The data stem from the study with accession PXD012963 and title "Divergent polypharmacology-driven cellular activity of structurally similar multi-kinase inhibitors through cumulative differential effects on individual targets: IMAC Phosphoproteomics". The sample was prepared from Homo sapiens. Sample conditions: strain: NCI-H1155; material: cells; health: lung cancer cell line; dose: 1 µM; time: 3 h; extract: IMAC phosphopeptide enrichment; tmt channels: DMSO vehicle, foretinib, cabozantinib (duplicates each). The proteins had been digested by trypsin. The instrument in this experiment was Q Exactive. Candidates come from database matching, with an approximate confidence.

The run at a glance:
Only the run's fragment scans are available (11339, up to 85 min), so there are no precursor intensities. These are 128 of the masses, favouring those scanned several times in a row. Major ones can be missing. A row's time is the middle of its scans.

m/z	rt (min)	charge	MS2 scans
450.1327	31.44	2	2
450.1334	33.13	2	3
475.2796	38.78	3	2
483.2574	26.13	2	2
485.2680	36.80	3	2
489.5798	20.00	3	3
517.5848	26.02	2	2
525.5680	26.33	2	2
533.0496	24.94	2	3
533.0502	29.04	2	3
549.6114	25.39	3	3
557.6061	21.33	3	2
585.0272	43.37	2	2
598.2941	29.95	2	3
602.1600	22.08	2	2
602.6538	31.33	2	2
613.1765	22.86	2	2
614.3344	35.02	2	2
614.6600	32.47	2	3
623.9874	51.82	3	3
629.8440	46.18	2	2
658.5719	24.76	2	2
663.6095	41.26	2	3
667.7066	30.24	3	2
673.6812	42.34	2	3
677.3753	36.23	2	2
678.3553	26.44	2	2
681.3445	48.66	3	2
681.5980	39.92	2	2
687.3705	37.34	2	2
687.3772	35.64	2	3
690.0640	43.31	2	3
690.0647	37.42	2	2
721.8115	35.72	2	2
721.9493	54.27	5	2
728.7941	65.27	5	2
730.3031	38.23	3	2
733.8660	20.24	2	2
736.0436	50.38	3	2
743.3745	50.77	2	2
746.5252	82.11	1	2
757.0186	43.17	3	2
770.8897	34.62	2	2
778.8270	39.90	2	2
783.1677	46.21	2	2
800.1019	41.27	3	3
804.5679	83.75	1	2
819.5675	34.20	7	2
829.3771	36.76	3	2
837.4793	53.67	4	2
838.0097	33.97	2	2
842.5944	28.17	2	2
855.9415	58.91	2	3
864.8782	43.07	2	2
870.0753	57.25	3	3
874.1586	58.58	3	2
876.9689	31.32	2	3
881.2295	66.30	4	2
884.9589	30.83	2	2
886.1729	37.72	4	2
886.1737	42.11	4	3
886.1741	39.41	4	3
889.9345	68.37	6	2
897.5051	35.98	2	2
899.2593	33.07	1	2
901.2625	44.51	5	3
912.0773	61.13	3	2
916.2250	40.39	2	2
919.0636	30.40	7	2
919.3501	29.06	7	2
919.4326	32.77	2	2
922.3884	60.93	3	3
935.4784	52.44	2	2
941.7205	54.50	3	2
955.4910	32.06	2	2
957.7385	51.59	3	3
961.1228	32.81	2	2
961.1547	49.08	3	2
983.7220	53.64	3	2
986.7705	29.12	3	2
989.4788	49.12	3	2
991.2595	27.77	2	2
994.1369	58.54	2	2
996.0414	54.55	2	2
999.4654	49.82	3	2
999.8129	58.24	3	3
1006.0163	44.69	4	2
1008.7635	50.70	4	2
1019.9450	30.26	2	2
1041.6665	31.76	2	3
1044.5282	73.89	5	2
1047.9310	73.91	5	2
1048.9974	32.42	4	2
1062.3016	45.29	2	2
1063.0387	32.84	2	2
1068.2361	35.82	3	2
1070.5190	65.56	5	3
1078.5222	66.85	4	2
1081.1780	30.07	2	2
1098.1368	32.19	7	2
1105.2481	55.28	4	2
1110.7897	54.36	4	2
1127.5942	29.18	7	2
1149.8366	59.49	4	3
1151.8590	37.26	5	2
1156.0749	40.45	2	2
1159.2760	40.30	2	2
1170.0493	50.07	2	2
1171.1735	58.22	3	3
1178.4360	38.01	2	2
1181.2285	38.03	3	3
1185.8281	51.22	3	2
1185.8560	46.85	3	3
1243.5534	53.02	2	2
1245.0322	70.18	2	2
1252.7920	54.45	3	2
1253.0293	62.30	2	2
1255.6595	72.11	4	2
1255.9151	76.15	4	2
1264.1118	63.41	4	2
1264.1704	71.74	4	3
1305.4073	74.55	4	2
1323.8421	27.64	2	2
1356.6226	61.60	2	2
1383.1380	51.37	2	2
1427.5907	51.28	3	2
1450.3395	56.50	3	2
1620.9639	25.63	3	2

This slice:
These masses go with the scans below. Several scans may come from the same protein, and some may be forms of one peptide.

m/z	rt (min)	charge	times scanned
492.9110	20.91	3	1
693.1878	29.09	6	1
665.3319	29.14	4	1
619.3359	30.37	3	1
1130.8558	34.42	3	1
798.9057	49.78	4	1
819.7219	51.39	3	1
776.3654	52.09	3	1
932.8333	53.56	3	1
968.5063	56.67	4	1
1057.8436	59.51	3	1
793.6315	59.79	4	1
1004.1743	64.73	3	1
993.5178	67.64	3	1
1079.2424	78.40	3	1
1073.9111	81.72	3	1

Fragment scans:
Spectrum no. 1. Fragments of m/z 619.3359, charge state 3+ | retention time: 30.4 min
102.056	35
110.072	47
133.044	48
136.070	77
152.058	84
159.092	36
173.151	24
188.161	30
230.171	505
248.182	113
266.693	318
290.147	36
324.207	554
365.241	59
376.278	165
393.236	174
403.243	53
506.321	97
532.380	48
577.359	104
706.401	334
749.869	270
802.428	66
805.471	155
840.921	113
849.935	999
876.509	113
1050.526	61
Ranking:
1. [+229.1629]-YLAEVAC[+58.0055]GDDRK[+229.1629] (90%)
Protein: 14-3-3 protein theta (YWHAQ, P27348)
Ions assigned: immonium E at 102.056 | tag ion at 230.171 | y2^2 at 266.693 | y3^2 at 324.207 | a1 at 365.241 | y1 at 376.278 | b1 at 393.236 | b2 at 506.321 | y2 at 532.380 | b3 at 577.359 | b4 at 706.401 | y5-17 at 802.428 | b5 at 805.471 | b6 at 876.509

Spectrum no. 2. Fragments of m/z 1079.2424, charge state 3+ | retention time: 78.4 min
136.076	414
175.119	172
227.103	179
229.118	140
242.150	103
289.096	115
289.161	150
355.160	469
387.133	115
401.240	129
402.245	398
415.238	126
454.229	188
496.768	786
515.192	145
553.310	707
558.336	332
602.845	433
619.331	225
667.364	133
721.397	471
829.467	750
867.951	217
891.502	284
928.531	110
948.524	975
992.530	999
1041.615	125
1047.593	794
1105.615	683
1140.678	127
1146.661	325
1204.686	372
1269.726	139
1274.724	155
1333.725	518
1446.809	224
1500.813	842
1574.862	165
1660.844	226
Ranking:
1. [+229.1629]-LM[+15.9949]EPIYLVEIQC[+58.0055]PEQVVGGIYGVLNR (90%)
Protein: Elongation factor 2 (EEF2, P13639)
Ions assigned: immonium Y at 136.076 | y1 at 175.119 | int(EP) at 227.103 | int(VE) at 229.118 | int(IQ) at 242.150 | y2 at 289.161 | int(PEQ) at 355.160 | int(QC[+58.0055]P) at 387.133 | y3 at 402.245 | int(PEQV) at 454.229 | y5 at 558.336 | b3 at 619.331 | y6 at 721.397 | b5 at 829.467 | y8 at 891.502 | b6-64 at 928.531 | y9 at 948.524 | b6 at 992.530 | b7-64 at 1041.615 | y10 at 1047.593 | b7 at 1105.615 | b8-64 at 1140.678 | y11 at 1146.661 | b8 at 1204.686 | b9-64 at 1269.726 | y12 at 1274.724 | b9 at 1333.725 | b10 at 1446.809 | y14 at 1500.813 | b11 at 1574.862

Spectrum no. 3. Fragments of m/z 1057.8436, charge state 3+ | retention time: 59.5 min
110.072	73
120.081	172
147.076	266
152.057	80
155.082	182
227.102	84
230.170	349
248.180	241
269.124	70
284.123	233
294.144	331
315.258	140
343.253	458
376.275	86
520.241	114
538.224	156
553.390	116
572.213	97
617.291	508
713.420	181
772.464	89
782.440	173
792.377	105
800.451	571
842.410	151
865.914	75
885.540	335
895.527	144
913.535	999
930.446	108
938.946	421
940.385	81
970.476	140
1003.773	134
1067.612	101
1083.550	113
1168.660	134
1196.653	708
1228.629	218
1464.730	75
Ranking:
1. [+229.1629]-LPLC[+58.0055]SLPGEPGNGPDQQLQRS[+79.9663]PPEFQ (90%)
Protein: Ataxin-7-like protein 3B (ATXN7L3B, Q96GX2)
Ions assigned: immonium F at 120.081 | y1 at 147.076 | tag ion at 230.170 | int(PGN) at 269.124 | int(PGE) at 284.123 | y2 at 294.144 | a1 at 315.258 | b1 at 343.253 | y4 at 520.241 | int(PGNGPD) at 538.224 | b3 at 553.390 | y5 at 617.291 | y7-98 at 842.410 | y17-98^2 at 938.946 | y7 at 940.385 | y8-98 at 970.476 | y9-98 at 1083.550

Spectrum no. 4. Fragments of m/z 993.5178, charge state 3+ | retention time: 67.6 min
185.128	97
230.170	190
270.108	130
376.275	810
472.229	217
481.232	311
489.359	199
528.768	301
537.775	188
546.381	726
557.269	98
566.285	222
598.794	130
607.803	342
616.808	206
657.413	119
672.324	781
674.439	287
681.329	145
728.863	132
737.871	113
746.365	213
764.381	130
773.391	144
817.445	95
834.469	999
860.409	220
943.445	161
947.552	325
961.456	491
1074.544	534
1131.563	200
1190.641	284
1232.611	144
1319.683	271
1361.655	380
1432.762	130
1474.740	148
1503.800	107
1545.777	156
Ranking:
1. [+229.1629]-WNTDNTLGTEIAIEDQIC[+58.0055]QGLK[+229.1629] (90%)
Protein: Non-selective voltage-gated ion channel VDAC2 (VDAC2, P45880)
Ions assigned: int(IA) at 185.128 | tag ion at 230.170 | y1 at 376.275 | y2 at 489.359 | y3 at 546.381 | y4-17 at 657.413 | y4 at 674.439 | b4 at 746.365 | b5 at 860.409 | b6-18 at 943.445 | b6 at 961.456 | b7 at 1074.544 | b8 at 1131.563 | b9 at 1232.611 | b10 at 1361.655 | b11 at 1474.740 | b12 at 1545.777

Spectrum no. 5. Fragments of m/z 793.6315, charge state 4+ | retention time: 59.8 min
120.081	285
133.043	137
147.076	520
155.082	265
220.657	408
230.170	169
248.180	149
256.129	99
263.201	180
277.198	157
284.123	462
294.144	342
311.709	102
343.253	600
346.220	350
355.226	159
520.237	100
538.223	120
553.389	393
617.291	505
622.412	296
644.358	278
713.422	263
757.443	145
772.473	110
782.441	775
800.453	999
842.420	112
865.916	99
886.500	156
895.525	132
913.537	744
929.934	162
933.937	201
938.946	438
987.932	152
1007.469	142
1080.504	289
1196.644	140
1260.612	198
The same neutral mass as scan 3, at another charge and at about the same time. Recurring here: that scan's b1, b3, y1, y2, y4 and y5.
Ranking:
1. [+229.1629]-LPLC[+58.0055]SLPGEPGNGPDQQLQRS[+79.9663]PPEFQ (85%)
Protein: Ataxin-7-like protein 3B (ATXN7L3B, Q96GX2)
Ions assigned: immonium F at 120.081 | y1 at 147.076 | tag ion at 230.170 | int(PGE) at 284.123 | y2 at 294.144 | b1 at 343.253 | y4 at 520.237 | int(PGNGPD) at 538.223 | b3 at 553.389 | y5 at 617.291 | y7-98 at 842.420 | y17-98^2 at 938.946 | y17^2 at 987.932 | y20-98^2 at 1080.504

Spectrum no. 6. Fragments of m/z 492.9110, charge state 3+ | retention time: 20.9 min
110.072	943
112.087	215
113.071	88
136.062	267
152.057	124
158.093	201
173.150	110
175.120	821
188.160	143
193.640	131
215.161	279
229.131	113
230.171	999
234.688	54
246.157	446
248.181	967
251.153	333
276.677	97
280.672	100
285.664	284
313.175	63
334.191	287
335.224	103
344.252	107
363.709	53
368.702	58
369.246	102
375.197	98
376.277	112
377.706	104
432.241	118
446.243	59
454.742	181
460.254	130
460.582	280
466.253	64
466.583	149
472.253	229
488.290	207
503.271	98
Ranking:
1. [TMT6plex]-RDS[Phospho]PSHLEAR (95%)
Protein: Serine/arginine repetitive matrix protein 4 (SRRM4, A7MD48)
Ions assigned: immonium H at 110.072 | immonium R-17 at 112.087 | y1-17 at 158.093 | y1 at 175.120 | b1^2 at 193.640 | y2-17 at 229.131 | tag ion at 230.171 | y2 at 246.157 | b2^2 at 251.153 | b3-98^2 at 285.664 | y5^2 at 313.175 | b4-98^2 at 334.191 | y3 at 375.197 | b5-98^2 at 377.706 | b6-98^2 at 446.243 | parent-98^3 at 460.254 | y4 at 488.290

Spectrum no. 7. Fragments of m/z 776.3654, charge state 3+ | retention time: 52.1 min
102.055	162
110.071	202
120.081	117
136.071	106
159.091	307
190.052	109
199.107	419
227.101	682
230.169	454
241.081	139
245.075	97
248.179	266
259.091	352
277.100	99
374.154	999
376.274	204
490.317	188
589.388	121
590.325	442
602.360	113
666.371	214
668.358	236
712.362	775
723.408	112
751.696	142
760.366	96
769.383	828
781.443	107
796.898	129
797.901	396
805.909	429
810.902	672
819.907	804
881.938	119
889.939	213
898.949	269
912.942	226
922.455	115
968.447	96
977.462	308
Ranking:
1. [TMT6plex]-WK[TMT6plex]GFSDEDNTWEPEE (99%)
Protein: Chromobox protein homolog 1 (CBX1, P83916)
Ions assigned: immonium E at 102.055 | immonium F at 120.081 | immonium W at 159.091 | int(EP-28) at 199.107 | int(EP) at 227.101 | tag ion at 230.169 | int(DE) at 245.075 | y2-18 at 259.091 | y2 at 277.100 | y3 at 374.154 | b6^2 at 590.325 | b8^2 at 712.362 | b9-18^2 at 760.366 | b9^2 at 769.383 | b10-18^2 at 810.902 | b10^2 at 819.907 | b11^2 at 912.942 | b12-18^2 at 968.447 | b12^2 at 977.462

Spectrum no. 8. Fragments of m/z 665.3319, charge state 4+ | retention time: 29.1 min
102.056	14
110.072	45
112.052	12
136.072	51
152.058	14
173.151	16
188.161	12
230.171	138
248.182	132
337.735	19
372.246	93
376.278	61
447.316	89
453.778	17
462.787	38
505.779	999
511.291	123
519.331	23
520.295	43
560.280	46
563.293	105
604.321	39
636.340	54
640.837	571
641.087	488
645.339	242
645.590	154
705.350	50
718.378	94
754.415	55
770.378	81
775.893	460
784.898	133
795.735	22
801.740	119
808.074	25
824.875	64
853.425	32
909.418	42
Ranking:
1. [TMT6plex]-SK[TMT6plex]S[Phospho]YDEGLDDYREDAK[TMT6plex] (75%)
2. [TMT6plex]-S[Phospho]K[TMT6plex]SYDEGLDDYREDAK[TMT6plex] (25%)
Too few site-determining ions to place the modification firmly.
Protein: Rho GTPase-activating protein 21 (ARHGAP21, Q5T5U3)
Ions assigned, assuming the first: immonium E at 102.056 | tag ion at 230.171 | b2^2 at 337.735 | b3-98^2 at 372.246 | y1 at 376.278 | y2 at 447.316 | b4-98^2 at 453.778 | y6^2 at 505.779 | b5-98^2 at 511.291 | b5^2 at 560.280 | y7^2 at 563.293 | b7-98^2 at 604.321 | parent-98^4 at 640.837 | parent-98^4 isotope at 641.087 | b9-98^2 at 718.378 | y11^2 at 770.378 | b10-98^2 at 775.893 | b10^2 at 824.875 | y13^2 at 909.418

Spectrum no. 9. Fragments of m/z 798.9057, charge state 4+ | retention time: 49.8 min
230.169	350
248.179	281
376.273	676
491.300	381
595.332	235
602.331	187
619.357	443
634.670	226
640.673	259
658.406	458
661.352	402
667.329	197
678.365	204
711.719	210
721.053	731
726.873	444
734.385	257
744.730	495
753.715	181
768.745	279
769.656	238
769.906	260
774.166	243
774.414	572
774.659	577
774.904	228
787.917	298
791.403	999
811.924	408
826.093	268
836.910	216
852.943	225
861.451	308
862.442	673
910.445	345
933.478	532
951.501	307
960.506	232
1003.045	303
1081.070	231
Ranking:
1. [TMT6plex]-ASS[Phospho]LLSRFSREEFPTLQAAGDQDK[TMT6plex] isolated at M+1 (40%)
2. [TMT6plex]-AS[Phospho]SLLSRFSREEFPTLQAAGDQDK[TMT6plex] isolated at M+1 (35%)
3. [TMT6plex]-ASSLLS[Phospho]RFSREEFPTLQAAGDQDK[TMT6plex] isolated at M+1 (10%)
Too few site-determining ions to place the modification firmly.
Protein: Protein PRRC2A (PRRC2A, P48634)
Ions assigned, assuming the first: tag ion at 230.169 | y1 at 376.273 | y2 at 491.300 | y3-17 at 602.331 | y3 at 619.357 | y4 at 734.385 | b17^3 at 753.715 | parent-98^4 at 774.166 | parent-98^4 isotope at 774.414 | parent-98^4 2nd isotope at 774.659 | parent-98^4 3rd isotope at 774.904 | b12-98^2 at 787.917 | y5 at 791.403 | b12^2 at 836.910 | b13-98^2 at 861.451 | y6 at 862.442 | b13^2 at 910.445 | y7 at 933.478 | b15-98^2 at 960.506 | b17-98^2 at 1081.070

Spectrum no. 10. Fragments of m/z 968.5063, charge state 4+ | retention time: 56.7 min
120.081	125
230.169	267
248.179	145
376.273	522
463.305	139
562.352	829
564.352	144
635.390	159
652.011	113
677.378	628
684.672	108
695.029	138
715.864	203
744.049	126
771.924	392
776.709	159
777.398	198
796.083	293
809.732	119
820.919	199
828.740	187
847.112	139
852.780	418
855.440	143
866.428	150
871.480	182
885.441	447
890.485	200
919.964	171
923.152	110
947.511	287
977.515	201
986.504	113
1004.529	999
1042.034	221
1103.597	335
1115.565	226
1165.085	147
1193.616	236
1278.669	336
Ranking:
1. [TMT6plex]-GREGS[Phospho]LTGTK[TMT6plex]DQAPDEFVGLGLVGGNVDWK[TMT6plex] isolated at M+1 (55%)
2. [TMT6plex]-GREGSLT[Phospho]GTK[TMT6plex]DQAPDEFVGLGLVGGNVDWK[TMT6plex] isolated at M+1 (25%)
3. [TMT6plex]-GREGSLTGT[Phospho]K[TMT6plex]DQAPDEFVGLGLVGGNVDWK[TMT6plex] isolated at M+1 (20%)
Too few site-determining ions to place the modification firmly.
Protein: Brefeldin A-inhibited guanine nucleotide-exchange protein 1 (ARFGEF1, Q9Y6D6)
Ions assigned, assuming the first: immonium F at 120.081 | tag ion at 230.169 | y1 at 376.273 | y2 at 562.352 | y3 at 677.378 | b15^3 at 684.672 | b11-98^2 at 771.924 | b17^3 at 776.709 | b18^3 at 809.732 | b11^2 at 820.919 | b19^3 at 828.740 | b20^3 at 866.428 | b13-98^2 at 871.480 | b21^3 at 885.441 | y5 at 890.485 | y6 at 947.511 | b15-98^2 at 977.515 | y7 at 1004.529 | b16-98^2 at 1042.034 | y8 at 1103.597 | b17-98^2 at 1115.565 | b19-98^2 at 1193.616 | b21-98^2 at 1278.669

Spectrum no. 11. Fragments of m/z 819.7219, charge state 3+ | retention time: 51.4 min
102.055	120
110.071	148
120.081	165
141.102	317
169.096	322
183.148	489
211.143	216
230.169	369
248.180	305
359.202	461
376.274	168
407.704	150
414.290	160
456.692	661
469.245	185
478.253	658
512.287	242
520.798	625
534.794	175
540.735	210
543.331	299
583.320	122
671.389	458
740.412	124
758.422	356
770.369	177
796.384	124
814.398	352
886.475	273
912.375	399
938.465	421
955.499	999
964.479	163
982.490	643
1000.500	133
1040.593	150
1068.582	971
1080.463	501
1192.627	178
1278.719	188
Ranking:
1. [TMT6plex]-ALEQSQS[Phospho]LPLPAPTSTS[Phospho]PSR isolated at M+1 (70%)
2. [TMT6plex]-ALEQSQS[Phospho]LPLPAPTS[Phospho]TSPSR isolated at M+1 (20%)
3. [TMT6plex]-ALEQSQS[Phospho]LPLPAPTST[Phospho]SPSR isolated at M+1 (5%)
Too few site-determining ions to place the modification firmly.
Protein: Guanine nucleotide exchange factor DBS (MCF2L, O15068)
Ions assigned, assuming the first: immonium E at 102.055 | int(PA-28) at 141.102 | int(PA) at 169.096 | int(LP-28) at 183.148 | int(LP) at 211.143 | tag ion at 230.169 | y3 at 359.202 | y8-98^2 at 407.704 | b2 at 414.290 | y8^2 at 456.692 | y10^2 at 540.735 | b3 at 543.331 | b4 at 671.389 | b5-18 at 740.412 | b5 at 758.422 | y8-98 at 814.398 | b6 at 886.475 | y8 at 912.375 | b7-98 at 955.499 | y10-98 at 982.490 | b8-98 at 1068.582 | y10 at 1080.463 | y12-98 at 1192.627 | b10-98 at 1278.719

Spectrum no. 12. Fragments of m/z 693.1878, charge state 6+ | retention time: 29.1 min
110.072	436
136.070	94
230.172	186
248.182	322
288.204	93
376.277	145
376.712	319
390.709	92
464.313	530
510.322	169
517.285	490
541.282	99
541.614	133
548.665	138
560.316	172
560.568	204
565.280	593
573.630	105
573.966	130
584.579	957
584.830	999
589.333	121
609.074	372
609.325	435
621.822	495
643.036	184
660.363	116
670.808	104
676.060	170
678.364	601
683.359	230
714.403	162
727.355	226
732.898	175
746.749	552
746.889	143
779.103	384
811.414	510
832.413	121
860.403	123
Ranking:
1. [TMT6plex]-TGEPS[Phospho]PPHDILHEPPDVVS[Phospho]DDEK[TMT6plex]DHGK[TMT6plex]K[TMT6plex] isolated at M+2 (90%)
Protein: RalA-binding protein 1 (RALBP1, Q15311)
Ions assigned: immonium H at 110.072 | tag ion at 230.172 | y1 at 376.277 | y4^2 at 464.313 | y7^3 at 510.322 | b3 at 517.285 | y8^3 at 548.665 | b9-98^2 at 565.280 | b10-98^2 at 621.822 | b10^2 at 670.808 | b11-98^2 at 678.364 | b5-98 at 683.359 | b11^2 at 727.355 | b12-98^2 at 746.889 | b13-98^2 at 811.414 | b13^2 at 860.403

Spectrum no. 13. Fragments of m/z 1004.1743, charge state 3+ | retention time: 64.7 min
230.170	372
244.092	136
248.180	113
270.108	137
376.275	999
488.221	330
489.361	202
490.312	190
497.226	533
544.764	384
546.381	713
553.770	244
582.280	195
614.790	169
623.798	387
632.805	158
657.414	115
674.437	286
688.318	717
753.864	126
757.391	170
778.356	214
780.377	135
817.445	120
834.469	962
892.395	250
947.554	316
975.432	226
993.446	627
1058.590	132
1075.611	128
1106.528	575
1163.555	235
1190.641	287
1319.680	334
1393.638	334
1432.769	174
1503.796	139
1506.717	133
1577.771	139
Ranking:
1. [+229.1629]-W[+31.9898]NTDNTLGTEIAIEDQIC[+58.0055]QGLK[+229.1629] (35%)
Protein: Non-selective voltage-gated ion channel VDAC2 (VDAC2, P45880), if the peptide is right
Ions assigned: tag ion at 230.170 | int(DQ) at 244.092 | y1 at 376.275 | y2 at 489.361 | y3 at 546.381 | y4-17 at 657.414 | y4 at 674.437 | b4 at 778.356 | b5 at 892.395 | b6-18 at 975.432 | b6 at 993.446 | b7 at 1106.528 | b8 at 1163.555 | b10 at 1393.638 | b11 at 1506.717 | b12 at 1577.771

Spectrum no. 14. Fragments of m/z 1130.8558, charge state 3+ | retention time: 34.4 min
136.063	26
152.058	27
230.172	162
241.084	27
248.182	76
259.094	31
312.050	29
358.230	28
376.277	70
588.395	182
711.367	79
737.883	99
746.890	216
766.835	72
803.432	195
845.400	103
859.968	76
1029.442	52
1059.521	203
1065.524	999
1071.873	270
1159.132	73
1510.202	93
Ranking: unassigned

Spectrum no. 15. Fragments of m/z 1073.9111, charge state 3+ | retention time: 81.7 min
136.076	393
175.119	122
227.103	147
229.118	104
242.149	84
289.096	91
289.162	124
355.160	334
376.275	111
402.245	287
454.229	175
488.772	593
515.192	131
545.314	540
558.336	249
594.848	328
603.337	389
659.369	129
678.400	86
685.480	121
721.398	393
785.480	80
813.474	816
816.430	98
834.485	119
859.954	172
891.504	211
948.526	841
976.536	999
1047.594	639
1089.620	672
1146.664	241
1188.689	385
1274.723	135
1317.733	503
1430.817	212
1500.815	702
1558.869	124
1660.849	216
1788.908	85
Relative to scan 2, the neutral mass is about 15.99 Da lighter. The peaks in common include that scan's y5, y6, y8, y9, y10, y11, y12 and y14. Shifted by that mass: that scan's b3 to 603.337, b5 to 813.474, b6 to 976.536, b7 to 1089.620, b8 to 1188.689.
Ranking:
1. [+229.1629]-LMEPIYLVEIQC[+58.0055]PEQVVGGIYGVLNR (90%)
Protein: Elongation factor 2 (EEF2, P13639)
Ions assigned: immonium Y at 136.076 | y1 at 175.119 | int(EP) at 227.103 | int(VE) at 229.118 | int(IQ) at 242.149 | y2 at 289.162 | int(PEQ) at 355.160 | y3 at 402.245 | int(PEQV) at 454.229 | y5 at 558.336 | b3 at 603.337 | y6 at 721.398 | a5 at 785.480 | b5 at 813.474 | y7 at 834.485 | y8 at 891.504 | y9 at 948.526 | b6 at 976.536 | y10 at 1047.594 | b7 at 1089.620 | y11 at 1146.664 | b8 at 1188.689 | y12 at 1274.723 | b9 at 1317.733 | b10 at 1430.817 | y14 at 1500.815 | b11 at 1558.869

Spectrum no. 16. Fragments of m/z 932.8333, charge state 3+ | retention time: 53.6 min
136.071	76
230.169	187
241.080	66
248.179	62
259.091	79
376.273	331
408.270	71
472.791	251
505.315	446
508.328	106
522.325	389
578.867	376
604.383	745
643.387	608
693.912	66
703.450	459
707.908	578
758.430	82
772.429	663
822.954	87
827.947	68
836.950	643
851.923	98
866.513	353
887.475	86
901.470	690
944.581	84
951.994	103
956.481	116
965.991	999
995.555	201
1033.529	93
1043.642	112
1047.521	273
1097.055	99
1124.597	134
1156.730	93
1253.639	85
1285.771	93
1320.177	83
Ranking:
1. [TMT6plex]-K[TMT6plex]VEEVLEEEEEEYVVEK[TMT6plex] (99%)
Protein: Chromobox protein homolog 1 (CBX1, P83916)
Ions assigned: tag ion at 230.169 | int(EE-18) at 241.080 | int(EE) at 259.091 | y1 at 376.273 | b3^2 at 408.270 | b4^2 at 472.791 | y2 at 505.315 | b5^2 at 522.325 | b6^2 at 578.867 | y3 at 604.383 | b7^2 at 643.387 | y4 at 703.450 | b8^2 at 707.908 | b9^2 at 772.429 | b10-18^2 at 827.947 | b10^2 at 836.950 | y5 at 866.513 | b11^2 at 901.470 | b4 at 944.581 | b12^2 at 965.991 | y6 at 995.555 | b5 at 1043.642 | b13^2 at 1047.521 | b14^2 at 1097.055 | y7 at 1124.597 | b6 at 1156.730 | y8 at 1253.639 | b7 at 1285.771

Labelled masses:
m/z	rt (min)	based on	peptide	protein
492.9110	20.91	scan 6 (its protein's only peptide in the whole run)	[TMT6plex]-RDS[Phospho]PSHLEAR	SRRM4 (rests on one peptide)
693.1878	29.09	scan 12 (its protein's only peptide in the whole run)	[TMT6plex]-TGEPS[Phospho]PPHDILHEPPDVVS[Phospho]DDEK[TMT6plex]DHGK[TMT6plex]K[TMT6plex] isolated at M+2	RALBP1 (rests on one peptide)
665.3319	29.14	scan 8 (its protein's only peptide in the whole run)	[TMT6plex]-SK[TMT6plex]S[Phospho]YDEGLDDYREDAK[TMT6plex] (site uncertain)	ARHGAP21 (rests on one peptide)
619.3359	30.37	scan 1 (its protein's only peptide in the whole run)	[+229.1629]-YLAEVAC[+58.0055]GDDRK[+229.1629]	YWHAQ (rests on one peptide)
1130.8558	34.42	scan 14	no label	-
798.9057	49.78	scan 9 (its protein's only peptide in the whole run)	[TMT6plex]-ASS[Phospho]LLSRFSREEFPTLQAAGDQDK[TMT6plex] isolated at M+1 (site uncertain)	PRRC2A (rests on one peptide)
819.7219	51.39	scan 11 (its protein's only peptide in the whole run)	[TMT6plex]-ALEQSQS[Phospho]LPLPAPTSTS[Phospho]PSR isolated at M+1 (site uncertain)	MCF2L (rests on one peptide)
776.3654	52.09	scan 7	[TMT6plex]-WK[TMT6plex]GFSDEDNTWEPEE	CBX1
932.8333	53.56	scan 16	[TMT6plex]-K[TMT6plex]VEEVLEEEEEEYVVEK[TMT6plex]	CBX1
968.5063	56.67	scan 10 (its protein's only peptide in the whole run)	[TMT6plex]-GREGS[Phospho]LTGTK[TMT6plex]DQAPDEFVGLGLVGGNVDWK[TMT6plex] isolated at M+1 (site uncertain)	ARFGEF1 (rests on one peptide)
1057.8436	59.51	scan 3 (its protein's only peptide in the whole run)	[+229.1629]-LPLC[+58.0055]SLPGEPGNGPDQQLQRS[+79.9663]PPEFQ	ATXN7L3B (rests on one peptide)
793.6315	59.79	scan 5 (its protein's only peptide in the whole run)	[+229.1629]-LPLC[+58.0055]SLPGEPGNGPDQQLQRS[+79.9663]PPEFQ	ATXN7L3B (rests on one peptide)
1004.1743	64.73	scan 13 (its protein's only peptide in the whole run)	[+229.1629]-W[+31.9898]NTDNTLGTEIAIEDQIC[+58.0055]QGLK[+229.1629] (only a guess)	VDAC2, if the peptide is right (rests on one peptide)
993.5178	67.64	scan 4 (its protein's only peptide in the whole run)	[+229.1629]-WNTDNTLGTEIAIEDQIC[+58.0055]QGLK[+229.1629]	VDAC2 (rests on one peptide)
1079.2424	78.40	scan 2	[+229.1629]-LM[+15.9949]EPIYLVEIQC[+58.0055]PEQVVGGIYGVLNR	EEF2
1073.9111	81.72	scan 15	[+229.1629]-LMEPIYLVEIQC[+58.0055]PEQVVGGIYGVLNR	EEF2

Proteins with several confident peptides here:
- Scans 7 and 16: 2 peptides of Chromobox protein homolog 1 (CBX1, P83916). These scans cover residues 9-25 and 42-56 of its 185 residues.